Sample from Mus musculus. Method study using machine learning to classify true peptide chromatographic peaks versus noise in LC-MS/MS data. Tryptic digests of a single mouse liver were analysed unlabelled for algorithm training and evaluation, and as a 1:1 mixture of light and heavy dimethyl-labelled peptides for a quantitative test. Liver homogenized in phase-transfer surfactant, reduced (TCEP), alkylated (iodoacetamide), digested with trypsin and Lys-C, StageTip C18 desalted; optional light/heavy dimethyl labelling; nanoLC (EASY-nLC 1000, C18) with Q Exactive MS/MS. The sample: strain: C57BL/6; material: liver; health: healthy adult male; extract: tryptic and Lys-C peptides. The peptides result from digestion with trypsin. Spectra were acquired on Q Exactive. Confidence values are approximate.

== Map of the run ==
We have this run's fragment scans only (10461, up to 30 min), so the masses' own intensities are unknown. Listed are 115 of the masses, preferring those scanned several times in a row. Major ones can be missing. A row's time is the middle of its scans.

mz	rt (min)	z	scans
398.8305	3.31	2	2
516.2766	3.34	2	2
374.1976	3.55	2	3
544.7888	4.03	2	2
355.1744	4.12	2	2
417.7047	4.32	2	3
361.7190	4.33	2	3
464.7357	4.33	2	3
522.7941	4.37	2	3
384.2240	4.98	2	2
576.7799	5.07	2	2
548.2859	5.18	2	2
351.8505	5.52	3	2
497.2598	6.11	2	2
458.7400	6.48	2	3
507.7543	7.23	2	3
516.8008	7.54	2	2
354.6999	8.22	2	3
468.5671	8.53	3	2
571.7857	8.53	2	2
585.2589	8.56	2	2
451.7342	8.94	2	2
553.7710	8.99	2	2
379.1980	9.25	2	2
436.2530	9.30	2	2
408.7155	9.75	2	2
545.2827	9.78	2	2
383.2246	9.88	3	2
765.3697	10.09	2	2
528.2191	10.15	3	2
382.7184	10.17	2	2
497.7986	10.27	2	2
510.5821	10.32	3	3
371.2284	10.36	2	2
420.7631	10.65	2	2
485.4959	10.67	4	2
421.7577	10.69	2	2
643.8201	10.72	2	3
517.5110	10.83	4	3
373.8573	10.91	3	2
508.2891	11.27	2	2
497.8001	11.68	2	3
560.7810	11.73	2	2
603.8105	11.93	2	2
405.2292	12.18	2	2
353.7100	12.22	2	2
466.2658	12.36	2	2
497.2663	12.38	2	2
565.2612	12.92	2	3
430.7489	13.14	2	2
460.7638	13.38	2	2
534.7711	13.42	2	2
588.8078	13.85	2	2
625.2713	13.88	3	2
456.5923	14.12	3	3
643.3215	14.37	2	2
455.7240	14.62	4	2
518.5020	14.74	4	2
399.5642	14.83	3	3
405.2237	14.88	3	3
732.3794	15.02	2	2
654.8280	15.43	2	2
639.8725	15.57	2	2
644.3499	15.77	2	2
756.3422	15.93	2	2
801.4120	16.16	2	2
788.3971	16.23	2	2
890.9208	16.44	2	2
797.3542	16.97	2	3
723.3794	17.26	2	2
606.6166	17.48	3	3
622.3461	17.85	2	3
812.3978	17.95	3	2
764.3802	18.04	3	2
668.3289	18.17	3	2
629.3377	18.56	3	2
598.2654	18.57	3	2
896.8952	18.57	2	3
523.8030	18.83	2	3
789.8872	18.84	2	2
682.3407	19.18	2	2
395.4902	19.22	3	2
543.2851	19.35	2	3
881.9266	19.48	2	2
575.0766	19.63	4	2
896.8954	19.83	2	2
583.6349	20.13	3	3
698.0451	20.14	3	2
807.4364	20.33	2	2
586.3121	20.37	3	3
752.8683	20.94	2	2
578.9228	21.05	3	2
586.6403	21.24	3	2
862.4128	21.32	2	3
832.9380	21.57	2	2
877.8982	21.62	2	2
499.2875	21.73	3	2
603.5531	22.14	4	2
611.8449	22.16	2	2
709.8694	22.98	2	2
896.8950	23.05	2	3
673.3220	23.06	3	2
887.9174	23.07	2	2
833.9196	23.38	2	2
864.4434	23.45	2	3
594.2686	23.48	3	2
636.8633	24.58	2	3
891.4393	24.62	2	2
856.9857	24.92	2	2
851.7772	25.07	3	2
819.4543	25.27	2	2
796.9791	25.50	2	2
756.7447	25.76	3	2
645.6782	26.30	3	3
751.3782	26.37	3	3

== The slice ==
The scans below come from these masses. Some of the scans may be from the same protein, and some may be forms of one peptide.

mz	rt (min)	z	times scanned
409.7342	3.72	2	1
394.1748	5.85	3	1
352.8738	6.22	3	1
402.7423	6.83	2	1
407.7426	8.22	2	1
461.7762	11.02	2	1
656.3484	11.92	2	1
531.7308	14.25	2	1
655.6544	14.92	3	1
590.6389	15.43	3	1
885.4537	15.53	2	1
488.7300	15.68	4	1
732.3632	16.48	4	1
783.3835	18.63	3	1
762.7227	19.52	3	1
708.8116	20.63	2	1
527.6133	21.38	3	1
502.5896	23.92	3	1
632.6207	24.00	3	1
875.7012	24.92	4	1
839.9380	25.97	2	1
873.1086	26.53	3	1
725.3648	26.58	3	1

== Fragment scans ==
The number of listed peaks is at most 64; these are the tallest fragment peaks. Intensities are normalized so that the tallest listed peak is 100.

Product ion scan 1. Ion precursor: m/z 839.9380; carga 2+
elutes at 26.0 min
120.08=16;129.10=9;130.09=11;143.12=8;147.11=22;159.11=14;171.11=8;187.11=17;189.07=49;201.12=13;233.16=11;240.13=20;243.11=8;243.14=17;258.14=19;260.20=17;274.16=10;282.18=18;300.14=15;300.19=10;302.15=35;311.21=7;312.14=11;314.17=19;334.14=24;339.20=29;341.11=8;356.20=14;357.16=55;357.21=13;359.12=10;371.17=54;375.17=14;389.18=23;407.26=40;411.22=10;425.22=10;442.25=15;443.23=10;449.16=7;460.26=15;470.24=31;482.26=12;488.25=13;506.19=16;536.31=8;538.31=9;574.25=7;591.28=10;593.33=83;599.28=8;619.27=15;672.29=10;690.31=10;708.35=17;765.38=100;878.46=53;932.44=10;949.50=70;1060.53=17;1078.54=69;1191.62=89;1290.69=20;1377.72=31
Marked peaks:
147.11 → y1 +K
260.20 → y2 +I
407.26 → y3 +F
536.31 → y4 +E
593.33 → y5 +G
708.35 → y6 +D
765.38 → y7 +G
878.46 → y8 +L
949.50 → y9 +A
1078.54 → y10 +E
1191.62 → y11 +L
1290.69 → y12 +V
1377.72 → y13 +S
189.07 → b2 +MG
302.15 → b3 +I
389.18 → b4 +S
488.25 → b5 +V
129.10 → y1-H2O
130.09 → y1-NH3
1060.53 → y10-H2O
371.17 → b4-H2O
470.24 → b5-H2O
274.16 → a3
460.26 → a5
143.12 → int(GI-CO)
159.11 → int(SV-CO)
171.11 → int(GI)
187.11 → int(SV)
201.12 → int(IS)
240.13 → int(GIS-H2O)
243.14 → int(LE)
258.14 → int(GIS)
282.18 → int(ISV-H2O)
300.19 → int(ISV)
314.17 → int(LEA)
334.14 → int(GEF)
357.21 → int(GISV)
359.12 → int(GDGE)
449.16 → int(DGEF)
120.08 → imm F
Candidate peptides:
  MGISVLEALGDGEFIK, high, 99%
From: Phosphoenolpyruvate carboxykinase, cytosolic [GTP] (Pck1, Q9Z2V4)

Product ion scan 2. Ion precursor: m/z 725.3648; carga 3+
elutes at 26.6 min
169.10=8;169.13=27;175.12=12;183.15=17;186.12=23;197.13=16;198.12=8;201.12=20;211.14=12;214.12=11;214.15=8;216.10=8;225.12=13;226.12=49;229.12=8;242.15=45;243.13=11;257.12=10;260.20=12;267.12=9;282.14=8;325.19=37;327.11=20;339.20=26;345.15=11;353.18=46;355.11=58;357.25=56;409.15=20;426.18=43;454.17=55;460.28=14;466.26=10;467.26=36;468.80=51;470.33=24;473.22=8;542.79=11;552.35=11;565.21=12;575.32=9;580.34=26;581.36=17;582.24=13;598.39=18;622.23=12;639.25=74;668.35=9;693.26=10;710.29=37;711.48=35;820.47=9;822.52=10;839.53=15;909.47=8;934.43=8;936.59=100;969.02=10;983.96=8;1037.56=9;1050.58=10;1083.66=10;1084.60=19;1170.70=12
Marked peaks:
260.20 → y2 +LK
357.25 → y3 +P
470.33 → y4 +L
598.39 → y5 +Q
711.48 → y6 +I
839.53 → y7 +Q
936.59 → y8 +P
468.80 → y8++
1083.66 → y9 +F
355.11 → b3 +C[Carbamidomethyl]N[Ammonia-loss]P
454.17 → b4 +V
582.24 → b5 +Q
639.25 → b6 +G
710.29 → b7 +A
460.28 → y8-NH3++
565.21 → b5-NH3
622.23 → b6-NH3
693.26 → b7-NH3
327.11 → a3
426.18 → a4
169.13 → int(PV-CO)
183.15 → int(LP-CO)
197.13 → int(PV)
198.12 → int(PQ-CO)
211.14 → int(LP)
214.15 → int(QI-CO)
226.12 → int(PQ)
242.15 → int(QI)
257.12 → int(QGA)
325.19 → int(PVQ)
339.20 → int(PQI)
467.26 → int(PQIQ)
580.34 → int(PQIQL)
Candidate peptides:
  C[Carbamidomethyl]N[Ammonia-loss]PVQGAMYSFPQIQLPLK, medium, 70%
From: Alanine aminotransferase 1 (Gpt, Q8QZR5), if the peptide is right

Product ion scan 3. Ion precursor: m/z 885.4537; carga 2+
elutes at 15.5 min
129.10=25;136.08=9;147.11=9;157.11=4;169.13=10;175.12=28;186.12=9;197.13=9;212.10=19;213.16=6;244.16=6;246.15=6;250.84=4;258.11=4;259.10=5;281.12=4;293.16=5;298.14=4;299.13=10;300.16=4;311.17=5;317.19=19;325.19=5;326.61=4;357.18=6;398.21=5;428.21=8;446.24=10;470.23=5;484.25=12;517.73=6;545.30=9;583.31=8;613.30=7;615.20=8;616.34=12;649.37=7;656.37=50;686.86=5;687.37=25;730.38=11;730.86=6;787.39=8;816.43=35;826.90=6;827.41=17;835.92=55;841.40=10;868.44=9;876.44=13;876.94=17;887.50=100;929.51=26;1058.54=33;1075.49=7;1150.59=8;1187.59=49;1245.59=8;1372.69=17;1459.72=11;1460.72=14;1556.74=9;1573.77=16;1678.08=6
Marked peaks:
175.12 → y1 +R
246.15 → y2 +A
317.19 → y3 +A
446.24 → y4 +E
545.30 → y5 +V
616.34 → y6 +A
687.37 → y7 +A
816.43 → y8 +E
929.51 → y9 +I
1058.54 → y10 +E
1187.59 → y11 +E
1372.69 → y13 +GK
686.86 → y13++
1459.72 → y14 +S
730.38 → y14++
1573.77 → y15 +N
787.39 → y15++
835.92 → y16++ +P
197.13 → b2 +VP
311.17 → b3 +N
398.21 → b4 +S
583.31 → b6 +GK
841.40 → b8 +EE
613.30 → b12++
157.11 → y1-H2O
300.16 → y3-NH3
1556.74 → y15-NH3
826.90 → y16-H2O++
827.41 → y16-NH3++
293.16 → b3-H2O
169.13 → a2
876.44 → precursor-H2O++
876.94 → precursor-NH3++
186.12 → int(GK)
212.10 → int(PN)
259.10 → int(NSG)
281.12 → int(PNS-H2O)
299.13 → int(PNS)
484.25 → int(PNSGK)
1460.72 → y14 isotope
Candidate peptides:
  VPNSGKEEIEAAVEAAR, high, 99%
From: 2-aminomuconic semialdehyde dehydrogenase (Aldh8a1, Q8BH00)

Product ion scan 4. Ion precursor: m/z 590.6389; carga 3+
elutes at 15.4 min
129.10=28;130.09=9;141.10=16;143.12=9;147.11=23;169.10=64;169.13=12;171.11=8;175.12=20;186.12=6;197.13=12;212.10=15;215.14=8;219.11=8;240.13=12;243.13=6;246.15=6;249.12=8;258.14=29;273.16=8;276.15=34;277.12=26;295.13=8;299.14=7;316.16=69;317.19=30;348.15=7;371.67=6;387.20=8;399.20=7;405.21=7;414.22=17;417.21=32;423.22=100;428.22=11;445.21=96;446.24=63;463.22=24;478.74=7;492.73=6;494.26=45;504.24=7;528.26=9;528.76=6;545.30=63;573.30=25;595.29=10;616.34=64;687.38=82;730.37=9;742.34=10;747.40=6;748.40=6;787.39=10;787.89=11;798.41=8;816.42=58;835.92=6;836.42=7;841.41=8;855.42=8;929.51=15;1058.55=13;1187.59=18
The same neutral mass as scan 3, in a different charge state and at about the same time. Shared peaks include that scan's y7, y8, y9, y10, y11, y14++, y15++ and y16++.
Marked peaks:
175.12 → y1 +R
246.15 → y2 +A
317.19 → y3 +A
446.24 → y4 +E
545.30 → y5 +V
273.16 → y5++
616.34 → y6 +A
687.38 → y7 +A
816.42 → y8 +E
929.51 → y9 +I
1058.55 → y10 +E
1187.59 → y11 +E
730.37 → y14++ +SGK
787.39 → y15++ +N
835.92 → y16++ +P
197.13 → b2 +VP
841.41 → b8
169.13 → a2
299.14 → int(PNS)
387.20 → int(NSGK)
787.89 → y15++ isotope
836.42 → y16++ isotope
Candidate peptides:
  VPNSGKEEIEAAVEAAR, high, 99%
From: 2-aminomuconic semialdehyde dehydrogenase (Aldh8a1, Q8BH00)

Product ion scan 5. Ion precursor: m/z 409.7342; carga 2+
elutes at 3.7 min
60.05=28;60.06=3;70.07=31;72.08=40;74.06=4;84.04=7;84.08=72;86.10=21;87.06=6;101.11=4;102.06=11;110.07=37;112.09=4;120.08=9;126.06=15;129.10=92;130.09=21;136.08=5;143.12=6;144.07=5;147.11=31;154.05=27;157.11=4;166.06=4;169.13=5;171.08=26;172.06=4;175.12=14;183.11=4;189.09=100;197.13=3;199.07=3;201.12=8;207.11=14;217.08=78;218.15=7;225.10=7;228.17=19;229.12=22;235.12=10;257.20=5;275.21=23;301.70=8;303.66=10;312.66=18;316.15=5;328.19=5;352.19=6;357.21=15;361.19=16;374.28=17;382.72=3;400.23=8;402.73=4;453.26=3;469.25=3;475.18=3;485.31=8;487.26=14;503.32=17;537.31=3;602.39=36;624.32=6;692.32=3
Marked peaks:
147.11 → y1 +K
275.21 → y2 +K
374.28 → y3 +V
503.32 → y4 +E
602.39 → y5 +V
301.70 → y5++
217.08 → b2 +SE
316.15 → b3 +V
129.10 → y1-H2O
130.09 → y1-NH3
257.20 → y2-H2O
485.31 → y4-H2O
357.21 → y6-H2O++
199.07 → b2-H2O
60.05 → a1
189.09 → a2
201.12 → int(EV-CO)
228.17 → int(VK)
229.12 → int(EV)
328.19 → int(VEV)
72.08 → imm V
84.04 → imm E-H2O
84.08 → imm K-NH3
101.11 → imm K
102.06 → imm E
Candidate peptides:
  SEVEVKK, high, 99%
From: Betaine--homocysteine S-methyltransferase 1 (Bhmt, O35490)

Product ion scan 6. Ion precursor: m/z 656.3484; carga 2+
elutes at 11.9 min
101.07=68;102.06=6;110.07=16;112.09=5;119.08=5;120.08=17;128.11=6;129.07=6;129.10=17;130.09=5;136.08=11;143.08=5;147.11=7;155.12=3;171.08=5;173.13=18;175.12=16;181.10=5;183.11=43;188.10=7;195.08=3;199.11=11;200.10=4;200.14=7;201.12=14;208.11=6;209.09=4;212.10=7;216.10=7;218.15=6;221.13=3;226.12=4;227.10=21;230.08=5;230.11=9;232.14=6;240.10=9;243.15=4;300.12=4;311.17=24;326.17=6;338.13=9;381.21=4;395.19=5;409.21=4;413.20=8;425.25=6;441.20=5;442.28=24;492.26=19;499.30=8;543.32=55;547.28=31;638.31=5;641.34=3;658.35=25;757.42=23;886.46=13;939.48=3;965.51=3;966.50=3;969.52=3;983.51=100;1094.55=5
Marked peaks:
175.12 → y1 +R
232.14 → y2 +G
442.28 → y4 +PL
543.32 → y5 +T
658.35 → y6 +D
757.42 → y7 +V
886.46 → y8 +E
983.51 → y9 +P
492.26 → y9++
201.12 → b2 +VT
425.25 → y4-NH3
965.51 → y9-H2O
1094.55 → y10-NH3
547.28 → y10-H2O++
183.11 → b2-H2O
311.17 → b3-H2O
409.21 → b4-NH3
173.13 → a2
181.10 → int(TP-H2O)
199.11 → int(TP)
209.09 → int(PE-H2O)
212.10 → int(TQ-H2O)
226.12 → int(QP)
227.10 → int(PE)
230.11 → int(TQ)
326.17 → int(PEV)
413.20 → int(VDTP)
441.20 → int(PEVD)
101.07 → imm Q
102.06 → imm E
112.09 → imm R-NH3
Candidate peptides:
  VTQPEVDTPLGR, high, 99%
From: Carboxylesterase 3A (Ces3a, Q63880)

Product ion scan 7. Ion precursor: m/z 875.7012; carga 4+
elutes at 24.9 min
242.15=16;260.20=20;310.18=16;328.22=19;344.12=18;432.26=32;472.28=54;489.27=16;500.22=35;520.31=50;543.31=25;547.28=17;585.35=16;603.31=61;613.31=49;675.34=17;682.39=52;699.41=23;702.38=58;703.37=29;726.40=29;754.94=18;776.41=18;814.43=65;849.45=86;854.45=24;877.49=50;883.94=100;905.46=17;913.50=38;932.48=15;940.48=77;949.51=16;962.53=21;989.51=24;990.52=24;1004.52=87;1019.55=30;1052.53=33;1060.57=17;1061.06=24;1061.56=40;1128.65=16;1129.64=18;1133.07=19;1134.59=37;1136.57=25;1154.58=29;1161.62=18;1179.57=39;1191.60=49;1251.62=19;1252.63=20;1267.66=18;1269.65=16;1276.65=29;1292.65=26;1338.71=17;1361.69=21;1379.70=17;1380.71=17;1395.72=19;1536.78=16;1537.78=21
Marked peaks: -
Candidate peptides: no peptide assigned

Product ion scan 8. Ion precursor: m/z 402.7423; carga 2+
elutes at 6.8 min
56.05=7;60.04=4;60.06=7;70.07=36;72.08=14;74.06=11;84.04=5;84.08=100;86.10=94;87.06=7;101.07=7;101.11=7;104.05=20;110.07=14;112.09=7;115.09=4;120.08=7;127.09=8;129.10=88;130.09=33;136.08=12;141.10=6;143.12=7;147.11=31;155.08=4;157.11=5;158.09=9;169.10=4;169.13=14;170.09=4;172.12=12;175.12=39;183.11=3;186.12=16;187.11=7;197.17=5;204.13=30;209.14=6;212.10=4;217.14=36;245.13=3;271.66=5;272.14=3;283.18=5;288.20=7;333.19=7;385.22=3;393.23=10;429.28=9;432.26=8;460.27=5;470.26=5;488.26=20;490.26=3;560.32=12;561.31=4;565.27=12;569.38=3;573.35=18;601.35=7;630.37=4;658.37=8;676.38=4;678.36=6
Marked peaks:
147.11 → y1 +K
204.13 → y2 +G
488.26 → b4
601.35 → b5 +L
658.37 → b6 +G
129.10 → y1-H2O
130.09 → y1-NH3
186.12 → y2-H2O
187.11 → y2-NH3
470.26 → b4-H2O
460.27 → a4
573.35 → a5
630.37 → a6
60.04 → imm S
84.08 → imm K-NH3
86.10 → imm L/I
101.11 → imm K
104.05 → imm M
112.09 → imm R-NH3
Candidate peptides:
  RLMSLGK, fairly high, 95%
From: Sarcosine dehydrogenase, mitochondrial (Sardh, Q99LB7)

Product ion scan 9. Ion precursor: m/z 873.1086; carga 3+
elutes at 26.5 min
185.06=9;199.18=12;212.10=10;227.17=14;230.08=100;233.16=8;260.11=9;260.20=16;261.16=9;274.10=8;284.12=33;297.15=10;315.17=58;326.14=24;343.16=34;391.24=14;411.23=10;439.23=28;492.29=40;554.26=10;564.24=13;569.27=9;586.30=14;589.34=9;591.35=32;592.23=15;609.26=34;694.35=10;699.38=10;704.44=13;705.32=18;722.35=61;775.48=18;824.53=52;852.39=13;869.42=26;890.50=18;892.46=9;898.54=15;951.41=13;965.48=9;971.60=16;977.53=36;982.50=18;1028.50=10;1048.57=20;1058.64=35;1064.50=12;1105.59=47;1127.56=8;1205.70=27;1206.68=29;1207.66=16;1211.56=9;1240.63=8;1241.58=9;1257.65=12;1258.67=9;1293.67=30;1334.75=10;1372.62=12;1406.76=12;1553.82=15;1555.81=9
Marked peaks:
260.20 → y2 +LK
391.24 → y3 +M
492.29 → y4 +T
591.35 → y5 +V
704.44 → y6 +I
775.48 → y7 +A
890.50 → y8 +D
977.53 → y9 +S
1048.57 → y10 +A
1105.59 → y11 +G
1293.67 → y13 +ST
1406.76 → y14 +L
1553.82 → y15 +F
230.08 → b3 +DGG
343.16 → b4 +I
951.41 → b10
1064.50 → b11 +I
1211.56 → b12 +F
705.32 → b8-H2O
315.17 → a4
274.10 → int(ASD)
284.12 → int(PAD)
326.14 → int(PNN)
439.23 → int(PNNI)
586.30 → int(PNNIF)
609.26 → int(PADPNN)
699.38 → int(PNNIFL)
Candidate peptides:
  DGGIPADPNNIFLSTGASDAIVTMLK, high, 99%
From: Alanine aminotransferase 1 (Gpt, Q8QZR5)

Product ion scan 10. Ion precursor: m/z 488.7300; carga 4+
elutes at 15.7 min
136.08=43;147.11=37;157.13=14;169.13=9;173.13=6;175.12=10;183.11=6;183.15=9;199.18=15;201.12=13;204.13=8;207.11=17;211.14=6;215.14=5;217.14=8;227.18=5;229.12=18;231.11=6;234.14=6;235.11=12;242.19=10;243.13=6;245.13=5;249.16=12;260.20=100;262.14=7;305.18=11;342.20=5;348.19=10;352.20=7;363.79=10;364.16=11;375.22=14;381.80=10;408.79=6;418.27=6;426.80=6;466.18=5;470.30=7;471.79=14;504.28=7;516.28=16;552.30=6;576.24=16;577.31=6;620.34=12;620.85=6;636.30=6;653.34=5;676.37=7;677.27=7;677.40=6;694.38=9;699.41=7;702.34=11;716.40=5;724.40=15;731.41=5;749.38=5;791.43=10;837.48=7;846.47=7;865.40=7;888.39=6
Marked peaks:
147.11 → y1 +K
204.13 → y2 +G
364.16 → y3 +C[Carbamidomethyl]
576.24 → y5 +PD
235.11 → b2 +AY
348.19 → b3 +L
207.11 → a2
136.08 → imm Y
Candidate peptides:
  AYLMSQPLAYHTPDC[Carbamidomethyl]GK, fairly high, 90%
From: Betaine--homocysteine S-methyltransferase 1 (Bhmt, O35490)

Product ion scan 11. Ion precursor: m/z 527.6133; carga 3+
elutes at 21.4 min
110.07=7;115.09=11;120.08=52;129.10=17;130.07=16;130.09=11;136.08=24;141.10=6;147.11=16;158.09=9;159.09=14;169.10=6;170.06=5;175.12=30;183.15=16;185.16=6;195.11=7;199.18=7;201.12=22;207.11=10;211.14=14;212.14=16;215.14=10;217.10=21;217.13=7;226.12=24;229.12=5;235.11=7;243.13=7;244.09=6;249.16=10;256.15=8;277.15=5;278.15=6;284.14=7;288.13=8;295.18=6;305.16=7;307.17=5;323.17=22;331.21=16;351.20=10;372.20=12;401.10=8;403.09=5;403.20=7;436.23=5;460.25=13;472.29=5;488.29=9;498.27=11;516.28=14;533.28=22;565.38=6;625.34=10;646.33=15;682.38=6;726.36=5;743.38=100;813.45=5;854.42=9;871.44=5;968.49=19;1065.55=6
Marked peaks:
175.12 → y1 +R
331.21 → y3 +GV
460.25 → y4 +E
646.33 → y5 +W
743.38 → y6 +P
372.20 → y6++
871.44 → y7 +Q
436.23 → y7++
968.49 → y8 +P
1065.55 → y9 +P
533.28 → y9++
235.11 → b2 +FS
403.20 → b4 +AP
516.28 → b5 +L
158.09 → y1-NH3
726.36 → y6-NH3
854.42 → y7-NH3
217.10 → b2-H2O
288.13 → b3-H2O
498.27 → b5-H2O
207.11 → a2
278.15 → a3
488.29 → a5
141.10 → int(AP-CO)
169.10 → int(AP)
183.15 → int(PL-CO)
195.11 → int(PP)
211.14 → int(PL)
226.12 → int(PQ)
284.14 → int(PW)
323.17 → int(PPQ)
120.08 → imm F
159.09 → imm W
Candidate peptides:
  FSAPLPPQPWEGVR, high, 99%
From: Carboxylesterase 3A (Ces3a, Q63880) (or a close relative)

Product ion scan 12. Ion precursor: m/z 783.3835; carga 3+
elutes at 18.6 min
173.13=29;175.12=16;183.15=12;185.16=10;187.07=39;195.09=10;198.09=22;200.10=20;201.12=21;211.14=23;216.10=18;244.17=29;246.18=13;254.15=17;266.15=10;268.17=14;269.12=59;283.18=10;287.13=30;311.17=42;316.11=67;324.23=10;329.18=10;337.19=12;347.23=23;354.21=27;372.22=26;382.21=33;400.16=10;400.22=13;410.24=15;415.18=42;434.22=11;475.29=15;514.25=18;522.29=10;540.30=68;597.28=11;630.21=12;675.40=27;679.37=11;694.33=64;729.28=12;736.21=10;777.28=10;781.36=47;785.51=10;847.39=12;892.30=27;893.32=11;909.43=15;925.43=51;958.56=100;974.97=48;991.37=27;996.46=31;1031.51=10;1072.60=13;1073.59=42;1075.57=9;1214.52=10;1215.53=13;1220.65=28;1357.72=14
Marked peaks:
246.18 → y2 +VK
347.23 → y3 +T
475.29 → y4 +Q
675.40 → y6 +SL
958.56 → y9 +PSV
1073.59 → y10 +D
1220.65 → y11 +F
1357.72 → y12 +H
679.37 → y12++
847.39 → y14++ +NC[Cysteinyl]
925.43 → y16++ +GV
974.97 → y17++ +V
1031.51 → y18++ +I
200.10 → b3 +AGA
287.13 → b4 +S
400.22 → b5 +I
781.36 → y13-H2O++
269.12 → b4-H2O
382.21 → b5-H2O
372.22 → a5
198.09 → int(GAS-H2O)
216.10 → int(GAS)
311.17 → int(SLQ-H2O)
329.18 → int(SLQ)
400.16 → int(HFD)
Candidate peptides:
  AGASIVGVNC[Cysteinyl]HFDPSVSLQTVK, fairly high, 85%
From: Betaine--homocysteine S-methyltransferase 1 (Bhmt, O35490)

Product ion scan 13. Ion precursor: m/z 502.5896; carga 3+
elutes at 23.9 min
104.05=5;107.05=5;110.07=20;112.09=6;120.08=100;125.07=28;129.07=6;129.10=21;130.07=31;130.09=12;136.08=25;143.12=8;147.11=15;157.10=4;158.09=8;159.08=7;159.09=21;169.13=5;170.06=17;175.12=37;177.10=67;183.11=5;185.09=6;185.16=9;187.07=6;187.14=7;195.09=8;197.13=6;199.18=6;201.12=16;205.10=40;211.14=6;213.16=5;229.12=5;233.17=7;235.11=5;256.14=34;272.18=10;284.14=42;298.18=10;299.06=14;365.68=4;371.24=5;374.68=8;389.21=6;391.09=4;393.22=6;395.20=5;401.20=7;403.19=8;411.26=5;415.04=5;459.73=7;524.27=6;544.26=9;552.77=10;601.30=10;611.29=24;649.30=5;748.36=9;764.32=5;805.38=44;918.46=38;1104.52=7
Marked peaks:
175.12 → y1 +R
393.22 → y3 +AF
524.27 → y4 +M
611.29 → y5 +S
748.36 → y6 +H
374.68 → y6++
805.38 → y7 +G
403.19 → y7++
918.46 → y8 +L
459.73 → y8++
552.77 → y9++ +W
601.30 → y10++ +P
401.20 → y10+++
205.10 → b2 +GF
158.09 → y1-NH3
365.68 → y6-H2O++
544.26 → y9-NH3++
177.10 → a2
169.13 → int(VP-CO)
195.09 → int(GH)
197.13 → int(VP)
256.14 → int(PW-CO)
284.14 → int(PW)
104.05 → imm M
110.07 → imm H
112.09 → imm R-NH3
120.08 → imm F
159.09 → imm W
Candidate peptides:
  GFVPWLGHSMAFR with an M+1 precursor, high, 99%
From: 7-alpha-hydroxycholest-4-en-3-one 12-alpha-hydroxylase (Cyp8b1, O88962)

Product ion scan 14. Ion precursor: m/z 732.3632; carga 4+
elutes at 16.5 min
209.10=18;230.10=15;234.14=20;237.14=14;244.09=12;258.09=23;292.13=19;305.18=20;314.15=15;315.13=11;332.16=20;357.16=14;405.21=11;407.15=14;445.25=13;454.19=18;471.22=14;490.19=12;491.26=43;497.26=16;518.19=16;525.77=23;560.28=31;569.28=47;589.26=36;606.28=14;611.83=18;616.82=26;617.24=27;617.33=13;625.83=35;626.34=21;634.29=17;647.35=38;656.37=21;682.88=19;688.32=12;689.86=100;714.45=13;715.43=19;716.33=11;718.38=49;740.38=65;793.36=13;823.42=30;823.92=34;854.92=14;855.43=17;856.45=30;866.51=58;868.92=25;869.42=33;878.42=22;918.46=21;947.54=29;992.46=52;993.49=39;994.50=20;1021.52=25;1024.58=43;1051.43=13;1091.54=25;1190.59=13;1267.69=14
Marked peaks:
234.14 → y2 +SK
305.18 → y3 +A
491.26 → y4 +W
647.35 → y6 +GV
718.38 → y7 +A
878.42 → y8 +C[Carbamidomethyl]
992.46 → y9 +N
1091.54 → y10 +V
1190.59 → y11 +V
856.45 → b8
497.26 → b9++ +H
525.77 → b10++ +G
569.28 → b11++ +S
625.83 → b12++ +I
689.86 → b13++ +Q
740.38 → b14++ +T
868.92 → b16++ +PC[Carbamidomethyl]
918.46 → b17++ +V
560.28 → b11-H2O++
616.82 → b12-H2O++
230.10 → int(PC[Carbamidomethyl]-CO)
258.09 → int(PC[Carbamidomethyl])
869.42 → b16++ isotope
Candidate peptides:
  RVAAVETEHGSIQTPC[Carbamidomethyl]VVNC[Carbamidomethyl]AGVWASK, high, 99%
From: Sarcosine dehydrogenase, mitochondrial (Sardh, Q99LB7)

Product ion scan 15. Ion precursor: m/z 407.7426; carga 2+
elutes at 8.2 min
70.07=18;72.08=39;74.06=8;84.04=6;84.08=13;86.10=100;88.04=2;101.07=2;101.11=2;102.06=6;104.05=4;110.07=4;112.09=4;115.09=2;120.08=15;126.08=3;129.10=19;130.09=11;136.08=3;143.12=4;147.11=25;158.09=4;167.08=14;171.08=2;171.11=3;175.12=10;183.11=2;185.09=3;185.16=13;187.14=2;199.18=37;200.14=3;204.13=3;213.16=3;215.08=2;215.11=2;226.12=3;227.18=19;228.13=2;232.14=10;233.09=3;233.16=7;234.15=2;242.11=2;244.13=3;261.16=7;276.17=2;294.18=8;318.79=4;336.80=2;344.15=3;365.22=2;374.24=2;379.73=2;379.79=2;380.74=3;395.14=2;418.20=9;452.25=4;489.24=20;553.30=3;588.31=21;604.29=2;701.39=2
Marked peaks:
175.12 → y1 +R
232.14 → y2 +G
418.20 → y4 +GE
489.24 → y5 +A
588.31 → y6 +V
701.39 → y7 +L
227.18 → b2 +LL
158.09 → y1-NH3
215.11 → y2-NH3
199.18 → a2
143.12 → int(VA-CO)
171.11 → int(VA)
185.16 → int(LV-CO)
213.16 → int(LV)
228.13 → int(VAG)
72.08 → imm V
84.04 → imm E-H2O
86.10 → imm L/I
102.06 → imm E
112.09 → imm R-NH3
Candidate peptides:
  LLVAGEGR, high, 99%
From: Alanine aminotransferase 1 (Gpt, Q8QZR5)

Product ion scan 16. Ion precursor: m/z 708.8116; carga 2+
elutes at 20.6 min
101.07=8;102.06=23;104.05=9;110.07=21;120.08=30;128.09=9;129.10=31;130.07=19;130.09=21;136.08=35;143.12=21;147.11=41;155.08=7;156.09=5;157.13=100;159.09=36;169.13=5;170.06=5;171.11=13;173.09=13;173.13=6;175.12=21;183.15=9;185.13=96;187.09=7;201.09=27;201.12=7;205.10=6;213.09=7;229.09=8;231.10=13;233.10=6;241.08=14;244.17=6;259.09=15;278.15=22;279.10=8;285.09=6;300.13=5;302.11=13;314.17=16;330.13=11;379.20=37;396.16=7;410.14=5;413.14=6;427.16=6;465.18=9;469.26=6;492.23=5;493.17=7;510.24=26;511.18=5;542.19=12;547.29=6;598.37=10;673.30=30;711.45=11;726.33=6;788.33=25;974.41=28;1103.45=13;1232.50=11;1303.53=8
Marked peaks:
147.11 → y1 +K
278.15 → y2 +M
379.20 → y3 +T
510.24 → y4 +M
673.30 → y5 +Y
788.33 → y6 +D
974.41 → y7 +W
1103.45 → y8 +E
1232.50 → y9 +E
1303.53 → y10 +A
185.13 → b2 +LA
314.17 → b3 +E
129.10 → y1-H2O
130.09 → y1-NH3
492.23 → y4-H2O
157.13 → a2
173.09 → int(AE-CO)
201.09 → int(AE)
205.10 → int(MT-CO)
231.10 → int(EE-CO)
233.10 → int(MT)
241.08 → int(EE-H2O)
259.09 → int(EE)
279.10 → int(DY)
302.11 → int(WD)
330.13 → int(AEE)
396.16 → int(YMT)
410.14 → int(DYM)
465.18 → int(WDY)
511.18 → int(DYMT)
102.06 → imm E
104.05 → imm M
136.08 → imm Y
159.09 → imm W
Candidate peptides:
  LAEEWDYMTMK, high, 99%
From: Amine oxidase [flavin-containing] B (Maob, Q8BW75)

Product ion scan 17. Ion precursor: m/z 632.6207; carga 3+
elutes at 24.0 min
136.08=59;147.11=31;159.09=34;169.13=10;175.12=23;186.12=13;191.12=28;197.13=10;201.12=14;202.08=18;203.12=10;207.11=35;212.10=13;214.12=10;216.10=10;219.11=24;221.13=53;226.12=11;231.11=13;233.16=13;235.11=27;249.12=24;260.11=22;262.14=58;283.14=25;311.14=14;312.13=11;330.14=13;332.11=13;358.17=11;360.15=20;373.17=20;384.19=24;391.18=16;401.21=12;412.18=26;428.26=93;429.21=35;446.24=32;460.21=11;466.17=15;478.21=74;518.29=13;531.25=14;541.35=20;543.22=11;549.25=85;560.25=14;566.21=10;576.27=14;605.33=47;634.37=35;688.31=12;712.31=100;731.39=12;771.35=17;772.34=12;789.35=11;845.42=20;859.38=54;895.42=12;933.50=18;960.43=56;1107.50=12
Marked peaks:
147.11 → y1 +K
262.14 → y2 +D
391.18 → y3 +E
478.21 → y4 +S
549.25 → y5 +A
712.31 → y6 +Y
859.38 → y7 +F
960.43 → y8 +T
1107.50 → y9 +F
216.10 → b3 +AGS
330.14 → b4 +N
429.21 → b5 +V
560.25 → b6 +M
688.31 → b7 +Q
789.35 → b8 +T
373.17 → y3-H2O
312.13 → b4-H2O
412.18 → b5-NH3
543.22 → b6-NH3
771.35 → b8-H2O
401.21 → a5
186.12 → int(NV-CO)
202.08 → int(SN)
207.11 → int(YA-CO)
214.12 → int(NV)
221.13 → int(TF-CO)
231.11 → int(TF-H2O)
235.11 → int(YA)
249.12 → int(TF)
260.11 → int(MQ)
283.14 → int(FY-CO)
311.14 → int(FY)
332.11 → int(SED)
358.17 → int(GSNV)
136.08 → imm Y
Candidate peptides:
  AGSNVMQTFTFYASEDK, high, 99%
From: Betaine--homocysteine S-methyltransferase 1 (Bhmt, O35490)

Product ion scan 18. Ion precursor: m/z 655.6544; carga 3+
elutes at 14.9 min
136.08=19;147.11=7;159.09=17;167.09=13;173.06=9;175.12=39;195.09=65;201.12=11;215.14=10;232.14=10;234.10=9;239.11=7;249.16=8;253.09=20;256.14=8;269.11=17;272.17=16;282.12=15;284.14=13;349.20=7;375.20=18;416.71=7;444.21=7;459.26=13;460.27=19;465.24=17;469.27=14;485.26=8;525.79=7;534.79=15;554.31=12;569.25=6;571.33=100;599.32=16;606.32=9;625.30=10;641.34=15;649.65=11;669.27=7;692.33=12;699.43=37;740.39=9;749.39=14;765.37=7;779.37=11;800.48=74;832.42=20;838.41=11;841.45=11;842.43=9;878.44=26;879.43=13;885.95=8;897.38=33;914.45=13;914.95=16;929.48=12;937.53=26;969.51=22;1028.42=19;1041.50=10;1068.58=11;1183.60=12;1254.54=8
Marked peaks:
175.12 → y1 +R
571.33 → y4 +PWI
699.43 → y5 +K
800.48 → y6 +T
937.53 → y7 +H
469.27 → y7++
1068.58 → y8 +M
534.79 → y8++
1183.60 → y9 +D
749.39 → y13++
842.43 → y14++ +W
885.95 → y15++ +S
914.45 → y16++ +G
195.09 → b2 +HG
282.12 → b3 +S
669.27 → b7
897.38 → b9 +LD
1028.42 → b10 +M
554.31 → y4-NH3
460.27 → y7-H2O++
525.79 → y8-H2O++
167.09 → a2
649.65 → precursor-H2O+++
239.11 → int(HT)
256.14 → int(PW-CO)
269.11 → int(MH)
284.14 → int(PW)
159.09 → imm W
914.95 → y16++ isotope
Candidate peptides:
  HGSWGSGLDMHTKPWIR, high, 99%
From: Betaine--homocysteine S-methyltransferase 1 (Bhmt, O35490)

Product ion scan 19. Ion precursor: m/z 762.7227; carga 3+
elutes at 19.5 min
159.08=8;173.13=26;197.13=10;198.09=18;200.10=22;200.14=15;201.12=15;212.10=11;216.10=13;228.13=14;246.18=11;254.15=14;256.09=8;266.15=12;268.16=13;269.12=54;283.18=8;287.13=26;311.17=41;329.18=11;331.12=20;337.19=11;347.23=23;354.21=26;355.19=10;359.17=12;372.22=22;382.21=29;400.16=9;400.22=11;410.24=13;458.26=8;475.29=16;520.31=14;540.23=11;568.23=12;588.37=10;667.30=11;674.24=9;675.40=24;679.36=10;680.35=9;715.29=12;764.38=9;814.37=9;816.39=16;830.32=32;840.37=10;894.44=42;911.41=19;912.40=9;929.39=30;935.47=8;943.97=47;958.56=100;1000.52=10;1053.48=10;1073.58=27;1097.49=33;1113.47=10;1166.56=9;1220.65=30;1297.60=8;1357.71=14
Relative to scan 12, the neutral mass is about 61.98 Da lighter. The peaks in common include scan 12's y3, y4, y6, y9, y10, y11, y12 and y12++. Shifted by that mass, divided by the ion's charge: that scan's y14++ to 816.39, y16++ to 894.44, y17++ to 943.97, y18++ to 1000.52.
Marked peaks:
246.18 → y2 +VK
347.23 → y3 +T
475.29 → y4 +Q
588.37 → y5 +L
675.40 → y6 +S
958.56 → y9 +PSV
1073.58 → y10 +D
1220.65 → y11 +F
1357.71 → y12 +H
679.36 → y12++
816.39 → y14++ +NC[Carbamidomethyl]
894.44 → y16++ +GV
943.97 → y17++ +V
1000.52 → y18++ +I
200.10 → b3 +AGA
287.13 → b4 +S
400.22 → b5 +I
458.26 → y4-NH3
269.12 → b4-H2O
382.21 → b5-H2O
372.22 → a5
159.08 → int(AS)
173.13 → int(SI-CO)
198.09 → int(GAS-H2O)
201.12 → int(SI)
216.10 → int(GAS)
311.17 → int(SLQ-H2O)
329.18 → int(SLQ)
400.16 → int(HFD)
Candidate peptides:
  AGASIVGVNC[Carbamidomethyl]HFDPSVSLQTVK, high, 99%
From: Betaine--homocysteine S-methyltransferase 1 (Bhmt, O35490)

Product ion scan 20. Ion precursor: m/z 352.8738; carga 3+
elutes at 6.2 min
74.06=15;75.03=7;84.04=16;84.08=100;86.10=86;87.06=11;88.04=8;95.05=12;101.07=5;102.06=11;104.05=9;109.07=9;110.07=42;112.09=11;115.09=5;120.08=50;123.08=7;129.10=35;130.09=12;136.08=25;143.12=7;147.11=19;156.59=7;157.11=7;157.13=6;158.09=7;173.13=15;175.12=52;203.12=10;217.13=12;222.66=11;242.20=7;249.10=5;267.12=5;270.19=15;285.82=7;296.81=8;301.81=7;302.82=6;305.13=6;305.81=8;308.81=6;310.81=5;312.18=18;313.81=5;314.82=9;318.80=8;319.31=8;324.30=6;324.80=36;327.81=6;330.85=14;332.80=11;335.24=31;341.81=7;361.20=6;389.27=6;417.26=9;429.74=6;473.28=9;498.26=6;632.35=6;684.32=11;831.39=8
Marked peaks:
175.12 → y1 +R
312.18 → y2 +H
156.59 → y2++
270.19 → b2 +RI
417.26 → b3 +F
632.35 → b5 +TN
157.11 → y1-H2O
158.09 → y1-NH3
242.20 → a2
389.27 → a3
74.06 → imm T
86.10 → imm L/I
87.06 → imm N
110.07 → imm H
112.09 → imm R-NH3
120.08 → imm F
Candidate peptides:
  RIFTNLHR, high, 98%
From: Phosphatidylinositol transfer protein beta isoform (Pitpnb, P53811)

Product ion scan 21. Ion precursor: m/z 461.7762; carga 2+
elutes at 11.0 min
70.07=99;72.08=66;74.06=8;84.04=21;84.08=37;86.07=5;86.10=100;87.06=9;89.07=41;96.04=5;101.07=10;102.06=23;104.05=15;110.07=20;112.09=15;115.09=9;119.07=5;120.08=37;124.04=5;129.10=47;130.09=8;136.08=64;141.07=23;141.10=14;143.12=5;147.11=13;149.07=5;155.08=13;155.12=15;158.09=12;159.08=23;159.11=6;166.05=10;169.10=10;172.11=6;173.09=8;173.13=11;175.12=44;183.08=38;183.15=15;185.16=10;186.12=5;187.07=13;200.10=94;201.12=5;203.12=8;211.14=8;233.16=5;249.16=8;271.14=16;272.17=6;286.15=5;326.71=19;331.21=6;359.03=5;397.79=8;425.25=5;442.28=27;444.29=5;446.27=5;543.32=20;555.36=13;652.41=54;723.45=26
Marked peaks:
175.12 → y1 +R
442.28 → y4 +GPL
555.36 → y5 +L
652.41 → y6 +P
326.71 → y6++
723.45 → y7 +A
200.10 → b2 +AQ
271.14 → b3 +A
158.09 → y1-NH3
425.25 → y4-NH3
183.08 → b2-NH3
172.11 → a2
141.10 → int(AP-CO)
155.08 → int(GP)
169.10 → int(AP)
183.15 → int(PL-CO)
211.14 → int(PL)
70.07 → imm P
84.04 → imm Q-NH3
86.10 → imm L/I
101.07 → imm Q
112.09 → imm R-NH3
Candidate peptides:
  AQAPLGPLR, high, 99%
From: Carboxylesterase 3A (Ces3a, Q63880)

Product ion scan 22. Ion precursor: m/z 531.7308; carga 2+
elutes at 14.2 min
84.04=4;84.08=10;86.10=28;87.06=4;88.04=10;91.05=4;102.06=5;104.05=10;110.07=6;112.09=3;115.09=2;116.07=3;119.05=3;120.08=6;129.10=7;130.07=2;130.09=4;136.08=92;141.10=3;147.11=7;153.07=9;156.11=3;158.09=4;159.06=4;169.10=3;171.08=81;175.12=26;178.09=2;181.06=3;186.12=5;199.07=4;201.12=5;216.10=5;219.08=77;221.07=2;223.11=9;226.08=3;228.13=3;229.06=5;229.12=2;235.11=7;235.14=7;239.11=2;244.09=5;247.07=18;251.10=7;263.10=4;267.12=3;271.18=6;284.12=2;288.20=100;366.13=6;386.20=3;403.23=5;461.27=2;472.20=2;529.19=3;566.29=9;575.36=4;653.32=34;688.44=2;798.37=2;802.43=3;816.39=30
Marked peaks:
175.12 → y1 +R
288.20 → y2 +I
403.23 → y3 +D
566.29 → y4 +Y
653.32 → y5 +S
816.39 → y6 +Y
247.07 → b2 +DM
158.09 → y1-NH3
271.18 → y2-NH3
386.20 → y3-NH3
798.37 → y6-H2O
229.06 → b2-H2O
88.04 → a1
219.08 → a2
201.12 → int(DI-CO)
223.11 → int(YS-CO)
229.12 → int(DI)
251.10 → int(YS)
366.13 → int(SYD)
529.19 → int(YSYD)
86.10 → imm L/I
104.05 → imm M
112.09 → imm R-NH3
136.08 → imm Y
Candidate peptides:
  DMYSYDIR, high, 99%
From: Sarcosine dehydrogenase, mitochondrial (Sardh, Q99LB7)

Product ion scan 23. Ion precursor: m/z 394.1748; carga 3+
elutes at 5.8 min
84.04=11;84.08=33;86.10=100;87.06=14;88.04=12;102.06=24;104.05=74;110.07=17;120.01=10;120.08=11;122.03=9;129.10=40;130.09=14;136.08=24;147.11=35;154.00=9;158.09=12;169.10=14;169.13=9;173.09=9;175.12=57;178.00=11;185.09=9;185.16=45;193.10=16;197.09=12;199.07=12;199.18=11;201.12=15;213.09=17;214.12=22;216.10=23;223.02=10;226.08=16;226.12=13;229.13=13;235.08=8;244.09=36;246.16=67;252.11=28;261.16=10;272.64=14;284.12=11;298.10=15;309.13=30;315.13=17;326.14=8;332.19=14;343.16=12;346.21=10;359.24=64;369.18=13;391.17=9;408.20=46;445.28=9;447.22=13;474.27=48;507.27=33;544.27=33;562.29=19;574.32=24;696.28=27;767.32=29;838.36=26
Marked peaks:
175.12 → y1 +R
246.16 → y2 +A
359.24 → y3 +I
474.27 → y4 +D
696.28 → y5 +C[Cysteinyl]
767.32 → y6 +A
838.36 → y7 +A
214.12 → b2 +VN
343.16 → b3 +E
158.09 → y1-NH3
229.13 → y2-NH3
197.09 → b2-NH3
326.14 → b3-NH3
315.13 → int(NEA)
84.04 → imm E-H2O
86.10 → imm L/I
87.06 → imm N
88.04 → imm D
102.06 → imm E
Candidate peptides:
  VNEAAC[Cysteinyl]DIAR, fairly high, 90%
From: Betaine--homocysteine S-methyltransferase 1 (Bhmt, O35490)

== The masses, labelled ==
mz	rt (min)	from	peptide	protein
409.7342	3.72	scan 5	SEVEVKK	Bhmt
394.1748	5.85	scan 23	VNEAAC[Cysteinyl]DIAR	Bhmt
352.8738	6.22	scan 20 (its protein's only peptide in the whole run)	RIFTNLHR	Pitpnb (rests on one peptide)
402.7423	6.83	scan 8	RLMSLGK	Sardh
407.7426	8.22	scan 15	LLVAGEGR	Gpt
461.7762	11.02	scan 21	AQAPLGPLR	Ces3a
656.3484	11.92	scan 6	VTQPEVDTPLGR	Ces3a
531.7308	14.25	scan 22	DMYSYDIR	Sardh
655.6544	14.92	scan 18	HGSWGSGLDMHTKPWIR	Bhmt
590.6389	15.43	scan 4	VPNSGKEEIEAAVEAAR	Aldh8a1
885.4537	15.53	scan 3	VPNSGKEEIEAAVEAAR	Aldh8a1
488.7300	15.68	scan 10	AYLMSQPLAYHTPDC[Carbamidomethyl]GK	Bhmt
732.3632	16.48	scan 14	RVAAVETEHGSIQTPC[Carbamidomethyl]VVNC[Carbamidomethyl]AGVWASK	Sardh
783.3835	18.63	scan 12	AGASIVGVNC[Cysteinyl]HFDPSVSLQTVK	Bhmt
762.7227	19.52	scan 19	AGASIVGVNC[Carbamidomethyl]HFDPSVSLQTVK	Bhmt
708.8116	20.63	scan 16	LAEEWDYMTMK	Maob
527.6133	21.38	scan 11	FSAPLPPQPWEGVR	Ces3a (or a close relative)
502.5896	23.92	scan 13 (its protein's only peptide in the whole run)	GFVPWLGHSMAFR with an M+1 precursor	Cyp8b1 (rests on one peptide)
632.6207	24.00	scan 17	AGSNVMQTFTFYASEDK	Bhmt
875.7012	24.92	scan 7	no label	-
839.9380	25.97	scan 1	MGISVLEALGDGEFIK	Pck1
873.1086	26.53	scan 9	DGGIPADPNNIFLSTGASDAIVTMLK	Gpt
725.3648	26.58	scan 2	C[Carbamidomethyl]N[Ammonia-loss]PVQGAMYSFPQIQLPLK (uncertain)	Gpt, if the peptide is right

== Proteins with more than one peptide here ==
- Scans 5, 10, 12, 17, 18, 19 and 23: 6 peptides of Betaine--homocysteine S-methyltransferase 1 (Bhmt, O35490). These scans cover residues 66-82, 99-108, 133-139, 208-229, 242-258 and 328-344 of its 407 residues.
- Scans 6, 11 and 21: 3 peptides of Carboxylesterase 3A (Ces3a, Q63880). These scans cover residues 34-45 and 69-91 of its 571 residues. 1 of the peptides could also come from a close relative.
- Scans 8, 14 and 22: 3 peptides of Sarcosine dehydrogenase, mitochondrial (Sardh, Q99LB7). These scans cover residues 168-174, 252-278 and 437-444 of its 919 residues.
- Scans 9 and 15: 2 peptides of Alanine aminotransferase 1 (Gpt, Q8QZR5). These scans cover residues 144-177 of its 496 residues. Scan 2 may belong here too.